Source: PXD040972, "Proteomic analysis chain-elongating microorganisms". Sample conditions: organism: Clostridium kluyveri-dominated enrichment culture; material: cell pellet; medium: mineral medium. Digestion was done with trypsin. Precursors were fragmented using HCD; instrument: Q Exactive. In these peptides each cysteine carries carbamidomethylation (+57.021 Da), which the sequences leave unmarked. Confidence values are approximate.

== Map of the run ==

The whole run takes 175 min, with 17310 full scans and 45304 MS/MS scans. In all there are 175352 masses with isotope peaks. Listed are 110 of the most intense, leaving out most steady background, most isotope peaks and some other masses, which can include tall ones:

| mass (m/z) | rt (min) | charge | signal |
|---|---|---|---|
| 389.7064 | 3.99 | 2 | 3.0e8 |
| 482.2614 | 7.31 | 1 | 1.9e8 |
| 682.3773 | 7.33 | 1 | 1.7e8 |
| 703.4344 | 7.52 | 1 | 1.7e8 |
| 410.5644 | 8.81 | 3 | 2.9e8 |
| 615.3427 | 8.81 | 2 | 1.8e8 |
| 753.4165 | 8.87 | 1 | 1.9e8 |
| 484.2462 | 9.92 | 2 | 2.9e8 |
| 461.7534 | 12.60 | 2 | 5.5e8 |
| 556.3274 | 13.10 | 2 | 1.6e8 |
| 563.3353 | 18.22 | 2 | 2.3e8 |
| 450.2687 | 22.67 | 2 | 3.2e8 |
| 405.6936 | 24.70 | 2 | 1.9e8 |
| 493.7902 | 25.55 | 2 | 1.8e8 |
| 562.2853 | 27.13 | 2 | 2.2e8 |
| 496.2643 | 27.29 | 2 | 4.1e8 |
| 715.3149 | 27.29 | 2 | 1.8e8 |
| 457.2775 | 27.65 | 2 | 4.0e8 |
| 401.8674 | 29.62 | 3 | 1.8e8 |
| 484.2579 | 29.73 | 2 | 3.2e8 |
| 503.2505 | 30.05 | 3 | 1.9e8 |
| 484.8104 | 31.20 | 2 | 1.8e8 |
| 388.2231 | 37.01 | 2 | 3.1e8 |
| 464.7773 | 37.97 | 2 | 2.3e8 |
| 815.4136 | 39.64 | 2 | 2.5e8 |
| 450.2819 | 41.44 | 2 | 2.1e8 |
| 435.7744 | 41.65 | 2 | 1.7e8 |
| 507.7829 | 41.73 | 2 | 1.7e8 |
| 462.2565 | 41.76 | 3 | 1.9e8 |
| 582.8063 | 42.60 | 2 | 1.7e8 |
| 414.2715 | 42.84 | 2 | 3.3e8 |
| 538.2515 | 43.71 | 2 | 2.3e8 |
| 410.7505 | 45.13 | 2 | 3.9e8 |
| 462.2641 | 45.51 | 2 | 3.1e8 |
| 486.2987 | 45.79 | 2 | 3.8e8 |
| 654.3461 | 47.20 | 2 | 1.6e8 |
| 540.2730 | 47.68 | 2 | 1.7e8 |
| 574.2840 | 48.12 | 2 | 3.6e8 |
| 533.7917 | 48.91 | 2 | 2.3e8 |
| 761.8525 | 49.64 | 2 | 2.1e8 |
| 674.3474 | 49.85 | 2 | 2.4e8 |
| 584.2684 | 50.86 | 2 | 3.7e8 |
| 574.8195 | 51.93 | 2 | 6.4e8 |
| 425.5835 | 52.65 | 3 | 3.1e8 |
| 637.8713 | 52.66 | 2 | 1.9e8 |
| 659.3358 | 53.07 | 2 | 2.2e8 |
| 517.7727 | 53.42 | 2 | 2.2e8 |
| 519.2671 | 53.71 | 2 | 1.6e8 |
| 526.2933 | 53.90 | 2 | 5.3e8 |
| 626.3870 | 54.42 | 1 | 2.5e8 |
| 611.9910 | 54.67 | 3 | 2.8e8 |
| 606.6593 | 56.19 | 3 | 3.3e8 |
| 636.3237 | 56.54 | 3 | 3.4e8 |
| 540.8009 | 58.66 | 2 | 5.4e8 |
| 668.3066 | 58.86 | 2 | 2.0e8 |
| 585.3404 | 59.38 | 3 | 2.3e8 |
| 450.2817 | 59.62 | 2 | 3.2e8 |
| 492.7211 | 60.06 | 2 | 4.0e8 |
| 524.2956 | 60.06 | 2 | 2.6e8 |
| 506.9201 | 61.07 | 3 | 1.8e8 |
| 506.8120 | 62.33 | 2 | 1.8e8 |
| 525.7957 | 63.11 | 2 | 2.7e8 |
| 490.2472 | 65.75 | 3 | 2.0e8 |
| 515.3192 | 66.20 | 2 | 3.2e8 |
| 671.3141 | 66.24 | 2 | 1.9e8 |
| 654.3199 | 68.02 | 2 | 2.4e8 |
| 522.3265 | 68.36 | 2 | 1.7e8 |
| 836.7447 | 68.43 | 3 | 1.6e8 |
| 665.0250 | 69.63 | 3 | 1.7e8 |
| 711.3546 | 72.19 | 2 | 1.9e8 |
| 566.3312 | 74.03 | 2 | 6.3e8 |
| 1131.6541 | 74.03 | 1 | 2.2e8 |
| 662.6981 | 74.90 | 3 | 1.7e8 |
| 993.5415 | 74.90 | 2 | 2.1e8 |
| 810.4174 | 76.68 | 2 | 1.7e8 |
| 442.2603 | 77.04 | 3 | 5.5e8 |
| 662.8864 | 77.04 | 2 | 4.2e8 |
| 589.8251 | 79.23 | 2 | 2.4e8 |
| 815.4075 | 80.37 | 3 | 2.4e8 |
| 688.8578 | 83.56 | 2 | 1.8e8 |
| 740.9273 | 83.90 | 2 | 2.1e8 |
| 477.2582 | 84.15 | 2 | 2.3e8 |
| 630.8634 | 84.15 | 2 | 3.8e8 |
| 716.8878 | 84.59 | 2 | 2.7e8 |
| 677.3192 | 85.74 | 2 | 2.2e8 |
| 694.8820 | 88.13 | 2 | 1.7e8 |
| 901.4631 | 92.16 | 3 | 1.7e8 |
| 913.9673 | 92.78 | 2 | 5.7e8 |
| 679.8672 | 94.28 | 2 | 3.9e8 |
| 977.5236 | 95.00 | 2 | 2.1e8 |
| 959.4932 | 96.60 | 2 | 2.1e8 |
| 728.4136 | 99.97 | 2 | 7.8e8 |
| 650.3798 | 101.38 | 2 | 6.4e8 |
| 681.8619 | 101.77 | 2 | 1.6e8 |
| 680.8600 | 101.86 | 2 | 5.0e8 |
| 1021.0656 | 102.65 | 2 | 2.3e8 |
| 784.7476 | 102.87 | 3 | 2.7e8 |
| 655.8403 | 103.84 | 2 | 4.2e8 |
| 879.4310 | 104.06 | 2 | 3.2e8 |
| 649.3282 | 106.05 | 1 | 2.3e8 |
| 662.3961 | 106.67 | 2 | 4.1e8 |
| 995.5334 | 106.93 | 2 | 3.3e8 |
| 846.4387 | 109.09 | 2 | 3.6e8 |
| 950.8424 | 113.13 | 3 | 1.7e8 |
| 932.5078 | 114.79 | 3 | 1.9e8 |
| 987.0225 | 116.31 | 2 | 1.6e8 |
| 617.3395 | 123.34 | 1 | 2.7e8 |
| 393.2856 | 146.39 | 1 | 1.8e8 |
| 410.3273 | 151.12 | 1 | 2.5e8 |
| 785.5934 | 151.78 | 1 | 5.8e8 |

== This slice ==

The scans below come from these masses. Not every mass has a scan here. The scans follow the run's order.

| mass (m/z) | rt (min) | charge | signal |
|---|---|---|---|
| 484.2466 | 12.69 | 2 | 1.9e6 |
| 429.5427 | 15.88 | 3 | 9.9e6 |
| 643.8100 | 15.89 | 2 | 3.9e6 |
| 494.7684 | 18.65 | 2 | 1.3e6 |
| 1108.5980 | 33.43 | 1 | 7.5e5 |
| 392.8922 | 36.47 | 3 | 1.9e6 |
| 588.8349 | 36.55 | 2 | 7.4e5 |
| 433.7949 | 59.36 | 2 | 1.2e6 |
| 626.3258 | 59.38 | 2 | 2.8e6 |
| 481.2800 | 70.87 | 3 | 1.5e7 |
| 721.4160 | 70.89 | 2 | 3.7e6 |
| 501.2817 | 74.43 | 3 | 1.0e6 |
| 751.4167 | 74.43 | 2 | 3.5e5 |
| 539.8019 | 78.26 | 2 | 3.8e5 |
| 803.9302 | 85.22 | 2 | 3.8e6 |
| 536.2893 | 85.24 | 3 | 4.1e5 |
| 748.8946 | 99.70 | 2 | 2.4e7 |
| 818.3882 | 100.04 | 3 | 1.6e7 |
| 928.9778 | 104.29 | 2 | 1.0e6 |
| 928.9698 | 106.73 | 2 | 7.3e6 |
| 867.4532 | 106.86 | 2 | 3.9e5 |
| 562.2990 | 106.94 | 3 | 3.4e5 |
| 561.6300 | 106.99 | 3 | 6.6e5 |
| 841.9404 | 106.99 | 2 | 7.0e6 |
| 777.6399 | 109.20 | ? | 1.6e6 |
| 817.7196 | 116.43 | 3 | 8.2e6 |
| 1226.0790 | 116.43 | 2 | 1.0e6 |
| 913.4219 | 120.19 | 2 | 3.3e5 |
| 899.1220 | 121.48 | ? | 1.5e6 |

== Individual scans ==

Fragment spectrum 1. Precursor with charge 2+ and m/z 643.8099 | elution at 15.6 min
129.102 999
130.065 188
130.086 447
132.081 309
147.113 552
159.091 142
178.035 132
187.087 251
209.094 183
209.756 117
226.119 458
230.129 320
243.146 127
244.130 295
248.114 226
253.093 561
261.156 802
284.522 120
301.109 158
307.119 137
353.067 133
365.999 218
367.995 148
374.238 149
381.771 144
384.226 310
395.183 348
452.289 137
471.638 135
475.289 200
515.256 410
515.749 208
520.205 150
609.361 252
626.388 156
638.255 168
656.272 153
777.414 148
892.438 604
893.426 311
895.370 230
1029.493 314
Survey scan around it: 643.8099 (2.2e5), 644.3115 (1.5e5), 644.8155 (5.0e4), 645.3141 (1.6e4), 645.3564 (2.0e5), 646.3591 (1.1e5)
Assignments: {"129.102": "y1-H2O+", "261.156": "y2+", "892.438": "y8+", "253.093": "int HD", "147.113": "y1+", "130.086": "y1-NH3+", "515.256": "y9++", "395.183": "b3+", "230.129": "a2+", "1029.493": "y9+", "244.130": "y2-NH3+", "895.370": "b8-H2O+", "475.289": "y4+", "374.238": "y3+", "777.414": "y7+", "159.091": "immonium W", "243.146": "y2-H2O+"}
Ranked matches: {"AWHDSSQTINK": 0.99}

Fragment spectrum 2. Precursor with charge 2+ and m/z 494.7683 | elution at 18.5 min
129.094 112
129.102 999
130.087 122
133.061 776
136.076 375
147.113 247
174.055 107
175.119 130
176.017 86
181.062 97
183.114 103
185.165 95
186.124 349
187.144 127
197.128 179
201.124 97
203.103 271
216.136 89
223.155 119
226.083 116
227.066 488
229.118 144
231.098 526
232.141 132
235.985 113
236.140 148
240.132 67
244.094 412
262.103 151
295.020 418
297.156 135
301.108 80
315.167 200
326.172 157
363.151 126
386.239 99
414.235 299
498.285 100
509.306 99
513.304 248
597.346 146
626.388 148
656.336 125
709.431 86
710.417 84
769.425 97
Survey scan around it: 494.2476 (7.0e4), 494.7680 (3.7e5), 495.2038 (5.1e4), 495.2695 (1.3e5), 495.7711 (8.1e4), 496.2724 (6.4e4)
Assignments: {"133.061": "y1+", "244.094": "y2-H2O+", "186.124": "b2+", "414.235": "b4+", "513.304": "b5+", "315.167": "b3+", "262.103": "y2+", "626.388": "b6+", "297.156": "b3-H2O+", "363.151": "y3+", "386.239": "a4+", "709.431": "b7-H2O+"}
Ranked matches: {"GKEVVLTEN": 0.99}

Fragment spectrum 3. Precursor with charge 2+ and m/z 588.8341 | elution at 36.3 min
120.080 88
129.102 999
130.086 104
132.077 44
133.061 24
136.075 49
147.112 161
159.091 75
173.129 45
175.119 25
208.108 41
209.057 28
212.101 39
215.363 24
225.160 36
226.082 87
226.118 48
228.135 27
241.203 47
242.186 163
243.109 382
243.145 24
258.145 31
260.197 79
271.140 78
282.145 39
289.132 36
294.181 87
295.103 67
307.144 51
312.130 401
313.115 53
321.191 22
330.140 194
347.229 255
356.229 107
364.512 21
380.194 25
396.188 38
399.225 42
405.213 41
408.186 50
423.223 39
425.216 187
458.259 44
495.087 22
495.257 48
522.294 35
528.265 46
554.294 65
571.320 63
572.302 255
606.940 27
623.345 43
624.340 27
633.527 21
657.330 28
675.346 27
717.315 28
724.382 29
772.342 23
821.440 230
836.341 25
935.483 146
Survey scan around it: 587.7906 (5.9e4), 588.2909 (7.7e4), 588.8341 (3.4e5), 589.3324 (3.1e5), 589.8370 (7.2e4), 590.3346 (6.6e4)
Assignments: {"129.102": "y1-H2O+", "821.440": "y7+", "242.186": "b2+", "147.112": "y1+", "935.483": "y8+", "356.229": "b3+", "130.086": "y1-NH3+", "120.080": "immonium F", "294.181": "y2+", "528.265": "int PTTVE", "623.345": "y5+", "399.225": "int PTTV", "405.213": "y3-H2O+", "423.223": "y3+", "225.160": "b2-NH3+", "522.294": "y4+", "724.382": "y6+"}
Ranked matches: {"LKNPTTVEFK": 0.99}

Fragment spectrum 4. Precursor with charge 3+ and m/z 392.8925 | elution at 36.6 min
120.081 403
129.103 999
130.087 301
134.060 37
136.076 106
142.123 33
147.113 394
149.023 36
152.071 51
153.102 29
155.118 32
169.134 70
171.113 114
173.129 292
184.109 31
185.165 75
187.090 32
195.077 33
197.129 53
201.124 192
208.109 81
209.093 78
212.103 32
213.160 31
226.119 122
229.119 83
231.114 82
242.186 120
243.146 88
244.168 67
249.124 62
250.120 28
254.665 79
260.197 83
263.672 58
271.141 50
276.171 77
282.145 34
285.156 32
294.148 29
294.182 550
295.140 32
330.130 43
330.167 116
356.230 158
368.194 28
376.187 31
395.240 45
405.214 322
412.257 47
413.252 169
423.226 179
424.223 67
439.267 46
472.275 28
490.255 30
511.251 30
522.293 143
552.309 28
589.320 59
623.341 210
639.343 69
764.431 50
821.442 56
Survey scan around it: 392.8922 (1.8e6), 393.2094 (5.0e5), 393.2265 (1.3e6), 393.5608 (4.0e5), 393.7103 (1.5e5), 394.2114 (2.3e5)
The same neutral mass as scan 3, in a different charge state and at about the same time. Recurring here: scan 3's b2+, b3+, y1+, y2+, y3+, y4+, y5+ and y7+.
Assignments: {"129.103": "y1-H2O+", "294.182": "y2+", "120.081": "immonium F", "147.113": "y1+", "405.214": "y3-H2O+", "130.087": "y1-NH3+", "623.341": "y5+", "423.226": "y3+", "356.230": "b3+", "522.293": "y4+", "242.186": "b2+", "330.167": "int TVE", "276.171": "y2-H2O+", "821.442": "y7+", "376.187": "int VEF"}
Ranked matches: {"LKNPTTVEFK": 0.99}

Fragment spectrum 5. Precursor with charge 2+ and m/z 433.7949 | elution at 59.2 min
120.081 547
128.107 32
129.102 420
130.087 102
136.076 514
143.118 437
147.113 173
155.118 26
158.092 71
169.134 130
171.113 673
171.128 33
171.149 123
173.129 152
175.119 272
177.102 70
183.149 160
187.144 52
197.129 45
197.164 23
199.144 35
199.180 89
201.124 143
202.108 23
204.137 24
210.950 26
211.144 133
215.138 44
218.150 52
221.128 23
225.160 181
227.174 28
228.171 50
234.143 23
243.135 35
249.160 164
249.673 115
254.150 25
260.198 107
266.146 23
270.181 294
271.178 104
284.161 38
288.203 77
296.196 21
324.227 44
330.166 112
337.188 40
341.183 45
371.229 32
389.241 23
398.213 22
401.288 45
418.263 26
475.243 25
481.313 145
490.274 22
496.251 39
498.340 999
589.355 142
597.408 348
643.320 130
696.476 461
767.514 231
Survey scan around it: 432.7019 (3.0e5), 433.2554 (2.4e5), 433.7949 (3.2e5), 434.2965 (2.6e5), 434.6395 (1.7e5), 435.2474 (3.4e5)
Assignments: {"498.340": "y4+", "171.113": "b2+", "696.476": "y6+", "143.118": "a2+", "597.408": "y5+", "270.181": "b3+", "175.119": "y1+", "767.514": "y7+", "183.149": "int PI-CO", "481.313": "y4-NH3+", "211.144": "int PI", "169.134": "int VP-CO", "171.149": "int VV-CO", "249.673": "y4++", "271.178": "y2-NH3+", "199.180": "int IL-CO", "288.203": "y2+", "158.092": "y1-NH3+", "197.129": "int VP", "401.288": "y3+", "324.227": "int PIL", "199.144": "int VV", "227.174": "int IL", "296.196": "int VVP"}
Ranked matches: {"VAVVPILR": 0.99}

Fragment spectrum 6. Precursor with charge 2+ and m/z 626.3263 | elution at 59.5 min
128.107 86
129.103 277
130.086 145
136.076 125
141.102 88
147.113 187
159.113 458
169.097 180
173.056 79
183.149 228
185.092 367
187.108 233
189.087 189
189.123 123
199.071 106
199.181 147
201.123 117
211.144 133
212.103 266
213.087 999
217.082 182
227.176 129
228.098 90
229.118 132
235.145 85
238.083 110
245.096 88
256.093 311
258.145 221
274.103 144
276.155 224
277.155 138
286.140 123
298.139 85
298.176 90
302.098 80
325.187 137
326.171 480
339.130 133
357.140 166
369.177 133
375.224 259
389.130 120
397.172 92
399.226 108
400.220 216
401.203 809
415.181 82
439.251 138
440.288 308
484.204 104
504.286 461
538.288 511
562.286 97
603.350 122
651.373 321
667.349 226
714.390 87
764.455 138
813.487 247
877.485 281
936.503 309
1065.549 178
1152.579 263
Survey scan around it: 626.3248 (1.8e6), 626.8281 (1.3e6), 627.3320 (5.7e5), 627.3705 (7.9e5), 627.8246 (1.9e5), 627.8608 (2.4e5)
Assignments: {"538.288": "y4+", "159.113": "a2+", "651.373": "y5+", "256.093": "int SEG-H2O", "936.503": "y8+", "129.103": "y1-H2O+", "1152.579": "y10+", "375.224": "y3+", "187.108": "b2+", "276.155": "y2+", "258.145": "y2-H2O+", "147.113": "y1+", "169.097": "b2-H2O+", "1065.549": "y9+", "130.086": "y1-NH3+", "274.103": "int SEG", "764.455": "y6+", "136.076": "immonium Y", "286.140": "int GDI", "389.130": "int SEGD", "399.226": "int GDII", "298.139": "b3-H2O+", "415.181": "int EGDI", "302.098": "int EGD"}
Ranked matches: {"VSEGDIIYVEK": 0.99}

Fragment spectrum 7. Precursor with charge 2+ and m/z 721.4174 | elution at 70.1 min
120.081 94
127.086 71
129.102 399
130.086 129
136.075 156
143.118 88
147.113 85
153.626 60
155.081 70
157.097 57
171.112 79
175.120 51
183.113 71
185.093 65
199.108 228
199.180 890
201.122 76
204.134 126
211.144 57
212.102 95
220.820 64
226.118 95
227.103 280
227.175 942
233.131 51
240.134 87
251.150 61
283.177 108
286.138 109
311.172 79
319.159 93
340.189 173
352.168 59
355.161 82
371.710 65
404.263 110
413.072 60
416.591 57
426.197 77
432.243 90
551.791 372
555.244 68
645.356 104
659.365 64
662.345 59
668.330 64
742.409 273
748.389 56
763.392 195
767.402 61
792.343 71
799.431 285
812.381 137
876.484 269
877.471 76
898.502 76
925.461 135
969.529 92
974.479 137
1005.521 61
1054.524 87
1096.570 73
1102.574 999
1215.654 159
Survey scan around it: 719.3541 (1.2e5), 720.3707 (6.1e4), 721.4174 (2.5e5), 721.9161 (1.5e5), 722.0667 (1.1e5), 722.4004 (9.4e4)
Assignments: {"1102.574": "y9+", "227.175": "b2+", "199.180": "a2+", "129.102": "y1-H2O+", "551.791": "y9++", "227.103": "int PE", "876.484": "y7+", "199.108": "int PE-CO", "763.392": "y6+", "340.189": "int IPE", "1215.654": "y10+", "130.086": "y1-NH3+", "404.263": "y3+", "147.113": "y1+", "1005.521": "y8+", "662.345": "y5+", "211.144": "int IP"}
Ranked matches: {"LIIPELTEETRK": 0.99}

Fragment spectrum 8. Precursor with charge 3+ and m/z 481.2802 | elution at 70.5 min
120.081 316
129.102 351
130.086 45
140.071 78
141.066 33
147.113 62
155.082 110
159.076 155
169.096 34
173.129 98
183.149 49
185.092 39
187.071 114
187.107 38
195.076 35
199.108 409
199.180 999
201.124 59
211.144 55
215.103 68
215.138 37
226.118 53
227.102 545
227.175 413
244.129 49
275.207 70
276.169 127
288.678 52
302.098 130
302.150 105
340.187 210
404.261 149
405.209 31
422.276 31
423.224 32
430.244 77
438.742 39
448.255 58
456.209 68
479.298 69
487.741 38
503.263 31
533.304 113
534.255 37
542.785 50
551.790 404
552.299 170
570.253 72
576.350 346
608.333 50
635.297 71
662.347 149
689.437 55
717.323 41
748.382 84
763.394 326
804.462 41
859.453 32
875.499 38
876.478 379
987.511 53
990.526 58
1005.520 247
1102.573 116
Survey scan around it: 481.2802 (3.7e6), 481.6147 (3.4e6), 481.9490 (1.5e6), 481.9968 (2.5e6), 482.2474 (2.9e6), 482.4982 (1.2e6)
Same neutral mass as scan 7, at another charge and at about the same time. The peaks in common include scan 7's y1+, y3+, y5+, y6+, y7+, y8+, y9+ and y9++.
Assignments: {"199.180": "a2+", "227.102": "int PE", "227.175": "b2+", "199.108": "int PE-CO", "551.790": "y9++", "876.478": "y7+", "129.102": "y1-H2O+", "763.394": "y6+", "1005.520": "y8+", "340.187": "int IPE", "404.261": "y3+", "662.347": "y5+", "1102.573": "y9+", "533.304": "y4+", "147.113": "y1+", "211.144": "int IP", "987.511": "y8-H2O+", "542.785": "y9-H2O++", "608.333": "y10++", "183.149": "int IP-CO", "130.086": "y1-NH3+", "438.742": "y7++", "215.138": "int LT", "859.453": "y7-NH3+", "503.263": "y8++"}
Ranked matches: {"LIIPELTEETRK": 0.99}

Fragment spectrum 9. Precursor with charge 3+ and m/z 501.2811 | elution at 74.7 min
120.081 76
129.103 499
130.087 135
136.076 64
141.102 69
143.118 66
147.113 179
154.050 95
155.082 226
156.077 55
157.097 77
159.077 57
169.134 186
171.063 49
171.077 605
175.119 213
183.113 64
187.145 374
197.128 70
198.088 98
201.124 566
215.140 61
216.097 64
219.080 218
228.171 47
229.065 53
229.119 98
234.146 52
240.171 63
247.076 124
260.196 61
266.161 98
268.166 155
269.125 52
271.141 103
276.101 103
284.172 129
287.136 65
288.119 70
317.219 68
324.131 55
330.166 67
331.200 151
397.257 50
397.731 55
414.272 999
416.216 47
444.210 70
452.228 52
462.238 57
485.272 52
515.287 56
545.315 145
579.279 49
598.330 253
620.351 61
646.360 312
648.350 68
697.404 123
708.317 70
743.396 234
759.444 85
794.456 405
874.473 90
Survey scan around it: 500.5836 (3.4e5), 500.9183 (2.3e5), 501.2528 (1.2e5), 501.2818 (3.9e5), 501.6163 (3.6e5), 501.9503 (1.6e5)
Assignments: {"414.272": "y4+", "129.103": "y1-H2O+", "646.360": "y6+", "743.396": "b7+", "147.113": "y1+", "268.166": "b3-NH3+", "545.315": "y5+", "130.087": "y1-NH3+", "874.473": "y8+", "759.444": "y7+", "288.119": "int GET", "317.219": "y3+", "330.166": "int TID", "260.196": "y2+", "515.287": "b5+", "485.272": "y9-H2O++", "416.216": "int KGET", "228.171": "b2+"}
Ranked matches: {"VKGETIDITMPGIK": 0.99}

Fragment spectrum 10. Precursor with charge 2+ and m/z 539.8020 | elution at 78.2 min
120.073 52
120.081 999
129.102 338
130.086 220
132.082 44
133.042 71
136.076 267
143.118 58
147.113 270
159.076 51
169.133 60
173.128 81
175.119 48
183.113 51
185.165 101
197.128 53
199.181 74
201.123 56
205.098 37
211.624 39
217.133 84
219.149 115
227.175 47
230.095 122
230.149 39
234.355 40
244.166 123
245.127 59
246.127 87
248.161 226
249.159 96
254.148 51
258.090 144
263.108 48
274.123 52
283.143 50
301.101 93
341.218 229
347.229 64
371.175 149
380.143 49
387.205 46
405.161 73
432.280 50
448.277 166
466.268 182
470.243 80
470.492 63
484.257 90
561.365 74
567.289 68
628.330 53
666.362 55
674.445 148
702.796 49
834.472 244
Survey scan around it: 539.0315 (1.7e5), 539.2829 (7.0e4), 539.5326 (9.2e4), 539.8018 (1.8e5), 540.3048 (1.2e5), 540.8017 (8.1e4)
Assignments: {"120.081": "immonium F", "129.102": "y1-H2O+", "147.113": "y1+", "834.472": "y7+", "248.161": "y2+", "130.086": "y1-NH3+", "466.268": "y8++", "448.277": "y4+", "371.175": "int PCL", "674.445": "y6+", "258.090": "int PC", "230.095": "int PC-CO", "484.257": "int PCLI", "246.127": "int CL-CO", "217.133": "a2+", "173.128": "int TV-CO", "199.181": "int LI-CO", "561.365": "y5+", "405.161": "b3+", "133.042": "immonium C(cam)", "347.229": "y3+", "245.127": "b2+", "201.123": "int TV", "274.123": "int CL", "183.113": "int TV-H2O", "227.175": "int LI", "387.205": "int CLI", "230.149": "y2-H2O+"}
Ranked matches: {"FPCLITVTK": 0.99}

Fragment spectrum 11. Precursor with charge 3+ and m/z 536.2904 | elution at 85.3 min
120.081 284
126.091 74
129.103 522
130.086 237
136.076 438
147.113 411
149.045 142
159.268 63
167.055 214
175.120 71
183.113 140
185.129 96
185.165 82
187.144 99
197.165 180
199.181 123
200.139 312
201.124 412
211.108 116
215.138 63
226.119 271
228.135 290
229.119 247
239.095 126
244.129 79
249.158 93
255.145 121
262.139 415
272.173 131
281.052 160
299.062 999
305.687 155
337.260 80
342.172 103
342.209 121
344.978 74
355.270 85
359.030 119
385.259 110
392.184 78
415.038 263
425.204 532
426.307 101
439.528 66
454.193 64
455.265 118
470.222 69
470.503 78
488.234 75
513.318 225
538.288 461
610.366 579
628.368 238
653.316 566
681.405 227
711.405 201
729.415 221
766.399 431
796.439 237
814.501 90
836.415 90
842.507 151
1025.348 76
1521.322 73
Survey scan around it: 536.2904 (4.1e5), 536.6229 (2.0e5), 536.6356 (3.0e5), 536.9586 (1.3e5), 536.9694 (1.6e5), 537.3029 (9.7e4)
Assignments: {"610.366": "y5+", "200.139": "a2+", "228.135": "b2+", "796.439": "y7+", "681.405": "y6+", "513.318": "y4+", "305.687": "y5++", "272.173": "y2+", "255.145": "y2-NH3+", "455.265": "b4+", "211.108": "b2-NH3+", "385.259": "y3+", "342.172": "b3+", "175.120": "y1+"}
Ranked matches: {"NLNIQEVDAPQLPR": 0.99}

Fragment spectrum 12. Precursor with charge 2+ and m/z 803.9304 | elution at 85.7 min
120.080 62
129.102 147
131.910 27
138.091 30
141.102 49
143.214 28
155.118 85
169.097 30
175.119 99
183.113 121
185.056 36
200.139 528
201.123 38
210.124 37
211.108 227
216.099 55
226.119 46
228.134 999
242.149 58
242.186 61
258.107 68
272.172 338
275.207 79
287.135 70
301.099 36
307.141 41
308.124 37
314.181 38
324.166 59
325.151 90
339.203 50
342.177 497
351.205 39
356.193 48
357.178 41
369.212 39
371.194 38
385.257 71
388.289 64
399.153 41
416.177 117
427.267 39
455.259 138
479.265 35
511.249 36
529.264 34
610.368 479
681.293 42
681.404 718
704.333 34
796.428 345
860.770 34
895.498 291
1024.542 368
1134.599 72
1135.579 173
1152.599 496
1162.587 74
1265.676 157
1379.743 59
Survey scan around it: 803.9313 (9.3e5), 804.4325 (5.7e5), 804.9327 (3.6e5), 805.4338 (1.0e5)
Same neutral mass as scan 11, in a different charge state and at about the same time. The peaks in common include scan 11's b3+, b4+, y1+, y2+, y3+, y5+, y6+ and y7+.
Assignments: {"228.134": "b2+", "681.404": "y6+", "200.139": "a2+", "342.177": "b3+", "1152.599": "y10+", "610.368": "y5+", "1024.542": "y9+", "796.428": "y7+", "272.172": "y2+", "895.498": "y8+", "211.108": "b2-NH3+", "1135.579": "y10-NH3+", "1265.676": "y11+", "455.259": "b4+", "175.119": "y1+", "325.151": "b3-NH3+", "1134.599": "y10-H2O+", "385.257": "y3+", "258.107": "int QE", "324.166": "b3-H2O+", "242.149": "int IQ", "339.203": "int PQL", "141.102": "int AP-CO", "356.193": "int NIQ", "226.119": "int PQ", "357.178": "int QEV", "427.267": "a4+", "314.181": "a3+", "371.194": "int IQE", "210.124": "b2-H2O+", "169.097": "int AP"}
Ranked matches: {"NLNIQEVDAPQLPR": 0.99}

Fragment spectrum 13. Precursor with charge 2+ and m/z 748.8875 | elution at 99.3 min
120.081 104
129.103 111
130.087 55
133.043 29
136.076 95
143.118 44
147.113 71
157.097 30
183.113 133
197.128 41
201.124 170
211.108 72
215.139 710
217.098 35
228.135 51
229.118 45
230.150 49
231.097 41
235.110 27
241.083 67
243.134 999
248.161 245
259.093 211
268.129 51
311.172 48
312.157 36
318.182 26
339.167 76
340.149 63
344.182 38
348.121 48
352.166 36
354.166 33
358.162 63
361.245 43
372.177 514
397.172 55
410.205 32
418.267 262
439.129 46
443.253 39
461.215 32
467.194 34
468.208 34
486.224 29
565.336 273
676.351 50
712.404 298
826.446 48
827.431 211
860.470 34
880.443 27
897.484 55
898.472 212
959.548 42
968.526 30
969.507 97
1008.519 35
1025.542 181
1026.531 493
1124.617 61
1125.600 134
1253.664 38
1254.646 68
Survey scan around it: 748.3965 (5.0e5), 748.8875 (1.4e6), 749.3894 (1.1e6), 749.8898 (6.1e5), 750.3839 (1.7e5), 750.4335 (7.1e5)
Assignments: {"243.134": "b2+", "215.139": "a2+", "372.177": "b3+", "1026.531": "y10+", "712.404": "y6+", "565.336": "y5+", "418.267": "y4+", "248.161": "y2+", "898.472": "y8+", "827.431": "y7+", "259.093": "int EE", "201.124": "int EV-CO", "1125.600": "y11+", "129.103": "y1-H2O+", "120.081": "immonium F", "969.507": "y9+", "211.108": "int EV-H2O", "147.113": "y1+", "1254.646": "y12+", "241.083": "int EE-H2O", "340.149": "int EEV-H2O", "358.162": "int EEV", "130.087": "y1-NH3+", "228.135": "int VGA", "230.150": "y2-H2O+", "229.118": "int EV", "361.245": "y3+", "231.097": "int EE-CO", "344.182": "a3+", "352.166": "int FFG", "1008.519": "y10-H2O+", "467.194": "int N(deam)FFG", "354.166": "b3-H2O+", "157.097": "int VG", "318.182": "int FGI"}
Ranked matches: {"IEEVGAAN(deam)FFGITK": 0.98}

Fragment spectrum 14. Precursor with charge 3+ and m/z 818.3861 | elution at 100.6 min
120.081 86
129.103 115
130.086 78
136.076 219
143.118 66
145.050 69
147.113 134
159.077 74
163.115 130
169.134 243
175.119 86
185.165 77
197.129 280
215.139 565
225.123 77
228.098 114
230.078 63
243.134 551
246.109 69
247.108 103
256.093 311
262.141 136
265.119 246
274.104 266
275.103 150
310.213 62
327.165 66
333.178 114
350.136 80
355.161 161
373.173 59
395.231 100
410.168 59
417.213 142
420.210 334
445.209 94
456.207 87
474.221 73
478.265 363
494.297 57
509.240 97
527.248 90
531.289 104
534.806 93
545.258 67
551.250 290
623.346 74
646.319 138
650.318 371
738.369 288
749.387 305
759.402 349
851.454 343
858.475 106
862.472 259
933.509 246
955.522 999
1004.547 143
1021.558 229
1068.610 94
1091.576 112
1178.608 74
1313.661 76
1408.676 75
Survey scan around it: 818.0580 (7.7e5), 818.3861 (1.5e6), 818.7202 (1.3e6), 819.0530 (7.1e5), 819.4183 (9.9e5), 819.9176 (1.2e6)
Assignments: {"851.454": "y7+", "738.369": "y6+", "1021.558": "y9+", "136.076": "immonium Y", "147.113": "y1+", "129.103": "y1-H2O+", "395.231": "y3+", "120.081": "immonium F", "130.086": "y1-NH3+", "1313.661": "y11+", "623.346": "y5+", "230.078": "b2+", "494.297": "y4+"}
Ranked matches: {"DNFMTAEEAKEYGLIDEVFTK selected as M+3": 0.85, "other": 0.15}

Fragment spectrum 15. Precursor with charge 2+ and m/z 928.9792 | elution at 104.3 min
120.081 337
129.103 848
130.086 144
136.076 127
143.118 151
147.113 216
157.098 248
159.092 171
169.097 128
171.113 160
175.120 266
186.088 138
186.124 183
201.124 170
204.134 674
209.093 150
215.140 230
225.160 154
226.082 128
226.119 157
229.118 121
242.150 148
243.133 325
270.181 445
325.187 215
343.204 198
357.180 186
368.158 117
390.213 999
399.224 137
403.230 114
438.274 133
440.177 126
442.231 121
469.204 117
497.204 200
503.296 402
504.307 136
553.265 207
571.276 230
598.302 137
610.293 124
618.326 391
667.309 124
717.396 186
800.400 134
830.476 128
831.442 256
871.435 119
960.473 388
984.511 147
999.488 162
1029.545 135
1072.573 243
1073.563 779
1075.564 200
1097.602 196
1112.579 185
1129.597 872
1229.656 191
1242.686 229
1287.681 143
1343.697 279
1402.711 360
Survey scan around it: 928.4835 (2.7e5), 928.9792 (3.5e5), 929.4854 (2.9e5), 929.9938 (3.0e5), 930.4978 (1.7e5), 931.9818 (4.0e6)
Assignments: {"390.213": "y3+", "129.103": "a2+", "1073.563": "y9+", "204.134": "y2+", "270.181": "b3+", "503.296": "y4+", "618.326": "y5+", "960.473": "y8+", "243.133": "int IE", "1343.697": "y13+", "831.442": "y7+", "157.098": "b2+", "215.140": "int IE-CO", "571.276": "b6+", "147.113": "y1+", "553.265": "b6-H2O+", "1229.656": "y11+", "717.396": "y6+", "186.124": "y2-H2O+", "159.092": "immonium W", "201.124": "int DI-CO", "130.086": "y1-NH3+", "399.224": "b4+", "667.309": "b8-H2O+", "229.118": "int DI", "442.231": "int NVDI"}
Ranked matches: {"GVIEN(deam)GGGVIENVDIWGK": 0.65, "GVIENGGGVIENVDIWGK selected as M+1": 0.25}
The 1 Da shift has two readings: isotope or deamidation.

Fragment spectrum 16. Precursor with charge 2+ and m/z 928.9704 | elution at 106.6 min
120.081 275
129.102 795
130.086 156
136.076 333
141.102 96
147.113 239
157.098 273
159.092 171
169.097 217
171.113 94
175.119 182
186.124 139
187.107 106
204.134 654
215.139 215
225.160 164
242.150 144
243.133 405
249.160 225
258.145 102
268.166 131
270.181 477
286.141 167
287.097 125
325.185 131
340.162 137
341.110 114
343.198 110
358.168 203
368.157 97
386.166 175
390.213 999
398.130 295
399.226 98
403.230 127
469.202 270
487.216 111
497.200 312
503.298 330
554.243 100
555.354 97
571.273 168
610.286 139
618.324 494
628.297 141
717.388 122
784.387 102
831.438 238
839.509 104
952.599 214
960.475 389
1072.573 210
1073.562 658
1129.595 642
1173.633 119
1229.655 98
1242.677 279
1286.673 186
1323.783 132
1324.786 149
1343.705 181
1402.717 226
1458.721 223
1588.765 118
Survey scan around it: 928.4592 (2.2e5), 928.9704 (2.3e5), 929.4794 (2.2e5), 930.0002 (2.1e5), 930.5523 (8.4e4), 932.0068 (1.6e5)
Assignments: {"390.213": "y3+", "129.102": "a2+", "1073.562": "y9+", "204.134": "y2+", "618.324": "y5+", "270.181": "b3+", "243.133": "int IE", "960.475": "y8+", "503.298": "y4+", "157.098": "b2+", "147.113": "y1+", "831.438": "y7+", "1458.721": "y14+", "215.139": "int IE-CO", "1286.673": "y12+", "1343.705": "y13+", "159.092": "immonium W", "571.273": "b6+", "130.086": "y1-NH3+", "628.297": "b7+", "186.124": "y2-H2O+", "610.286": "b7-H2O+", "287.097": "int N(deam)GGG", "717.388": "y6+", "187.107": "y2-NH3+", "784.387": "b9+", "554.243": "b6-NH3+", "399.226": "b4+", "1229.655": "y11+"}
Ranked matches: {"GVIEN(deam)GGGVIENVDIWGK": 0.99}

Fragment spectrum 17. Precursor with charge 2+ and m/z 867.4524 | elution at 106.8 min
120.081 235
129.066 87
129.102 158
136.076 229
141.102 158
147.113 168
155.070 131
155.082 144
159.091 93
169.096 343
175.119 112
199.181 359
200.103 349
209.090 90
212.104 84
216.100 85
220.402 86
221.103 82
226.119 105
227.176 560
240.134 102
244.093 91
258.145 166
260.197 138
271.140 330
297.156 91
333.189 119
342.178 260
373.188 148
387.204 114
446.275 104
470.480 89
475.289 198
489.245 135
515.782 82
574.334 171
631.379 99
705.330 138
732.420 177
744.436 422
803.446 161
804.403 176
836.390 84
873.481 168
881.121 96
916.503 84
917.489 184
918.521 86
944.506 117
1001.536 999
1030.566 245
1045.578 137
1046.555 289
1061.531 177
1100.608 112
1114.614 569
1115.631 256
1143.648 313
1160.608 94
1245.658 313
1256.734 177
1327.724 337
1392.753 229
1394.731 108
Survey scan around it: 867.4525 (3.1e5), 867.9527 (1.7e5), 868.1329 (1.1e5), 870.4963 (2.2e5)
Assignments: {"1001.536": "y10+", "1114.614": "y11+", "744.436": "y7+", "200.103": "b3+", "271.140": "b4+", "1245.658": "y12+", "342.178": "b5+", "120.081": "immonium F", "574.334": "y5+", "873.481": "y8+", "373.188": "int MLGA", "489.245": "b6+", "333.189": "y3+", "944.506": "y9+", "175.119": "y1+", "446.275": "y4+", "129.066": "b2+"}
Ranked matches: {"GAAAAFMLGAEGIQLGTR": 0.99}

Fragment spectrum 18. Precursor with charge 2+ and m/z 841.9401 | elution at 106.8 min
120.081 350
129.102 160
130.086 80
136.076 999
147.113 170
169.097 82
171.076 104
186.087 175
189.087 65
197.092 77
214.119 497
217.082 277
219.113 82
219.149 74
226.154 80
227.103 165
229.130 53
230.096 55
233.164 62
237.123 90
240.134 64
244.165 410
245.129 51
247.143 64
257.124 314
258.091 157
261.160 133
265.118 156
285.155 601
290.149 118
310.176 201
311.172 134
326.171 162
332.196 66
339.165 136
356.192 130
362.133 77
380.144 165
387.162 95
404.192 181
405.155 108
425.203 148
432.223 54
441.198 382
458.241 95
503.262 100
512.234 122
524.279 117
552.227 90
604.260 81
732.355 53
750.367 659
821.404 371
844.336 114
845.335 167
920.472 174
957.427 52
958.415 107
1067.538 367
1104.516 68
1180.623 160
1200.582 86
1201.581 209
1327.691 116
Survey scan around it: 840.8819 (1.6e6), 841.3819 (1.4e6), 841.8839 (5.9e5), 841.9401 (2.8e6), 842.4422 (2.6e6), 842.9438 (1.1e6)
Assignments: {"136.076": "immonium Y", "750.367": "y6+", "285.155": "b3+", "214.119": "b2+", "441.198": "int PEVD", "821.404": "y7+", "1067.538": "y9+", "120.081": "immonium F", "257.124": "int NAA", "310.176": "y2+", "404.192": "int NAAF", "186.087": "int NA", "920.472": "y8+", "147.113": "y1+", "227.103": "int PE", "326.171": "int PEV", "129.102": "y1-H2O+", "1180.623": "y10+", "425.203": "y3+", "339.165": "b4-NH3+", "261.160": "int FI", "356.192": "b4+", "290.149": "int AAF", "1327.691": "y11+", "503.262": "b5+", "169.097": "int AP", "219.113": "int AF", "604.260": "int PEVDY", "130.086": "y1-NH3+", "197.092": "b2-NH3+", "219.149": "int FV-CO", "332.196": "int AFI", "247.143": "int FV", "233.164": "int FI-CO", "732.355": "y6-H2O+"}
Ranked matches: {"VNAAFIFVAPEVDYK": 0.99}

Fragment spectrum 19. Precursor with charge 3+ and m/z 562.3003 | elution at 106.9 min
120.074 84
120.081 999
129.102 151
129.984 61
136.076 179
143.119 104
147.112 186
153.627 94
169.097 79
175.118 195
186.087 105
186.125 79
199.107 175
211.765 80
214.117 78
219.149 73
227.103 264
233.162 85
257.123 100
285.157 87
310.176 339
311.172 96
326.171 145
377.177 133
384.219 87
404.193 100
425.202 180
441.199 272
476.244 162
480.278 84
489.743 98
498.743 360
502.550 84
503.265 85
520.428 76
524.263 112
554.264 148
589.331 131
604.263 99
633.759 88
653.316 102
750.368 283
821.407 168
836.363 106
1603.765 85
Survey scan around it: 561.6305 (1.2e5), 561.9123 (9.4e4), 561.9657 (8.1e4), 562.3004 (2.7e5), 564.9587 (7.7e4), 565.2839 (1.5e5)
Assignments: {"120.081": "immonium F", "310.176": "y2+", "750.368": "y6+", "441.199": "int PEVD", "227.103": "int PE", "147.112": "y1+", "425.202": "y3+", "136.076": "immonium Y", "199.107": "int PE-CO", "821.407": "y7+", "129.102": "y1-H2O+", "326.171": "int PEV", "524.263": "y4+", "186.087": "int NA", "653.316": "y5+", "404.193": "int NAAF", "257.123": "int NAA", "604.263": "int PEVDY", "285.157": "b3+", "503.265": "b5+", "169.097": "int AP", "186.125": "a2+", "214.117": "b2+"}
Ranked matches: {"VNAAFIFVAPEVDYK selected as M+2": 0.99}

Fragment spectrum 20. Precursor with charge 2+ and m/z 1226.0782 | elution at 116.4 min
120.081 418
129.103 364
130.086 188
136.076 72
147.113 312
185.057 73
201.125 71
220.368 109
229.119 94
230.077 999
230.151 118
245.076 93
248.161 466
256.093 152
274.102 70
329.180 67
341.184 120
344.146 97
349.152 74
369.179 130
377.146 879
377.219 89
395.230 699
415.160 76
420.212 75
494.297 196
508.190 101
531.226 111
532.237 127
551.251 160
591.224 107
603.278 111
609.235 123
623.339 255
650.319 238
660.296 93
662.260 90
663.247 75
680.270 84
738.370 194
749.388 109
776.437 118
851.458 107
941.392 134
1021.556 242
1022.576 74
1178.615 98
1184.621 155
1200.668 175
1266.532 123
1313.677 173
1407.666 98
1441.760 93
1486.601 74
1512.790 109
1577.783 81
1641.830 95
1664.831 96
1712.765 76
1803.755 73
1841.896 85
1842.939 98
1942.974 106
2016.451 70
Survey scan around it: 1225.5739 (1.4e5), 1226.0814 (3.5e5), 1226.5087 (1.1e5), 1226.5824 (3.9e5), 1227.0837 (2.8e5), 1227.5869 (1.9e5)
Assignments: {"230.077": "b2+", "377.146": "b3+", "395.230": "y3+", "248.161": "y2+", "120.081": "immonium F", "129.103": "y1-H2O+", "147.113": "y1+", "623.339": "y5+", "1021.556": "y9+", "494.297": "y4+", "738.370": "y6+", "130.086": "y1-NH3+", "1313.677": "y11+", "1184.621": "y10+", "609.235": "b5+", "1266.532": "b11+", "230.151": "y2-H2O+", "1512.790": "y13+", "591.224": "b5-H2O+", "851.458": "y7+", "1942.974": "y17+", "508.190": "b4+", "344.146": "int DEV", "1641.830": "y14+", "229.119": "int ID", "245.076": "int DE", "1441.760": "y12+", "662.260": "b6-H2O+", "377.219": "y3-H2O+", "1841.896": "y16+", "680.270": "b6+", "1712.765": "b15+", "663.247": "b6-NH3+", "349.152": "a3+", "1486.601": "b13+", "136.076": "immonium Y", "201.125": "int ID-CO", "329.180": "int EAK"}
Ranked matches: {"DNFMTAEEAKEYGLIDEVFTK selected as M+1": 0.99}

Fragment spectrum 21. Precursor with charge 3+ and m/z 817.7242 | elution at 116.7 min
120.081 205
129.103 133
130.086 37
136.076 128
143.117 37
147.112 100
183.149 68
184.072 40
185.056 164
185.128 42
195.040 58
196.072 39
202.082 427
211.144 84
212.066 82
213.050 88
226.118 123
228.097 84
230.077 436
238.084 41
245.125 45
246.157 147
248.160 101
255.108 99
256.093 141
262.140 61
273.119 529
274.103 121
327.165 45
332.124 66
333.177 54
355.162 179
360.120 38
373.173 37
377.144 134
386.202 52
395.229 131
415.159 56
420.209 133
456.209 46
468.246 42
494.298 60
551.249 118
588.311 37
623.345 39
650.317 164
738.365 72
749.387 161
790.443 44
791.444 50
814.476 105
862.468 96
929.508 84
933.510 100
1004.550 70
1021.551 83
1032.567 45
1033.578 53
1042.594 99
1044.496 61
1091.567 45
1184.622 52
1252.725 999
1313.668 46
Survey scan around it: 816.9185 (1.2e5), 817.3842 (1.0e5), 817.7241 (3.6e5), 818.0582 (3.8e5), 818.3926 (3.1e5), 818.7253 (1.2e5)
Assignments: {"230.077": "b2+", "202.082": "a2+", "120.081": "immonium F", "377.144": "b3+", "129.103": "y1-H2O+", "395.229": "y3+", "136.076": "immonium Y", "248.160": "y2+", "147.112": "y1+", "213.050": "b2-NH3+", "1021.551": "y9+", "212.066": "b2-H2O+", "738.365": "y6+", "1004.550": "y9-NH3+", "494.298": "y4+", "1184.622": "y10+", "1313.668": "y11+", "623.345": "y5+", "360.120": "b3-NH3+", "130.086": "y1-NH3+"}
Ranked matches: {"DNFMTAEEAKEYGLIDEVFTK selected as M+1": 0.99}

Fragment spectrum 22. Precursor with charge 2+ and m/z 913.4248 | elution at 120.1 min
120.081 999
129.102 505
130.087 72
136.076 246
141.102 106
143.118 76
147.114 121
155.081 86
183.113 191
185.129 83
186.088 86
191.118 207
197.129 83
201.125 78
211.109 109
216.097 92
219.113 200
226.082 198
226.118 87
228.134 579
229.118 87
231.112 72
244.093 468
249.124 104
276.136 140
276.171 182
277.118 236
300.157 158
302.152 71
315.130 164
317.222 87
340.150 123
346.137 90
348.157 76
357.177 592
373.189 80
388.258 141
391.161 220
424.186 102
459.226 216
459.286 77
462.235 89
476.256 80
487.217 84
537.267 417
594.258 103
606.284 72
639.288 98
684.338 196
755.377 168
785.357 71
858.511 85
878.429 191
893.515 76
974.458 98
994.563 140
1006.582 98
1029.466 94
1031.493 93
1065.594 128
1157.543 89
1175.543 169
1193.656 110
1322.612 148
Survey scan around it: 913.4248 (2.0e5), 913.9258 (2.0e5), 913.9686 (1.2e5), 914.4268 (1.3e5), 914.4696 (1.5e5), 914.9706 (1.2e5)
Assignments: {"120.081": "immonium F", "357.177": "b3+", "228.134": "b2+", "537.267": "y4+", "277.118": "y2-NH3+", "391.161": "y3-H2O+", "684.338": "y5+", "1175.543": "y10+", "755.377": "y6+", "1322.612": "y11+", "276.136": "y2-H2O+", "340.150": "b3-NH3+", "211.109": "b2-NH3+", "424.186": "int EFF", "1031.493": "y8+", "1157.543": "y10-H2O+", "462.235": "int AFKD", "487.217": "b4-NH3+", "476.256": "int EAFK", "348.157": "int FEA"}
Ranked matches: {"INEFFGSFEAFKDQF": 0.99}

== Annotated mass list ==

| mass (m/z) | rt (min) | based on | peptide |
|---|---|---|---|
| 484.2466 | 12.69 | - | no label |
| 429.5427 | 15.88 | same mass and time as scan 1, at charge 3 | AWHDSSQTINK |
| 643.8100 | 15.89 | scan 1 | AWHDSSQTINK |
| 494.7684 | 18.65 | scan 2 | GKEVVLTEN |
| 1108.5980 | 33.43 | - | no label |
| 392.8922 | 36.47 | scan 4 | LKNPTTVEFK |
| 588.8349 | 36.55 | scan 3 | LKNPTTVEFK |
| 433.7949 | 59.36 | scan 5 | VAVVPILR |
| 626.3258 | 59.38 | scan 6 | VSEGDIIYVEK |
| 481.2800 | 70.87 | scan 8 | LIIPELTEETRK |
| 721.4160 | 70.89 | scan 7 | LIIPELTEETRK |
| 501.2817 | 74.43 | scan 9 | VKGETIDITMPGIK |
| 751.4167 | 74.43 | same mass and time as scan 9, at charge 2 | VKGETIDITMPGIK |
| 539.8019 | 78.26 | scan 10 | FPCLITVTK |
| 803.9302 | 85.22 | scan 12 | NLNIQEVDAPQLPR |
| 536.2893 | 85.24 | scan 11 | NLNIQEVDAPQLPR |
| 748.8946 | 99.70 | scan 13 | IEEVGAAN(deam)FFGITK |
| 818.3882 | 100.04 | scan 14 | DNFMTAEEAKEYGLIDEVFTK selected as M+3 |
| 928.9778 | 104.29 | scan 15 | GVIEN(deam)GGGVIENVDIWGK (uncertain) |
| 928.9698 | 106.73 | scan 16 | GVIEN(deam)GGGVIENVDIWGK |
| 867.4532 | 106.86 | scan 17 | GAAAAFMLGAEGIQLGTR |
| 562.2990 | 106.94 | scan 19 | VNAAFIFVAPEVDYK selected as M+2 |
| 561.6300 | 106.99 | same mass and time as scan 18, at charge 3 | VNAAFIFVAPEVDYK |
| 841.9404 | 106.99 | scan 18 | VNAAFIFVAPEVDYK |
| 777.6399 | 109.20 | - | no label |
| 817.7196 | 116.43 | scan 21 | DNFMTAEEAKEYGLIDEVFTK selected as M+1 |
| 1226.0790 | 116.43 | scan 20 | DNFMTAEEAKEYGLIDEVFTK selected as M+1 |
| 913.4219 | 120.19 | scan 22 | INEFFGSFEAFKDQF |
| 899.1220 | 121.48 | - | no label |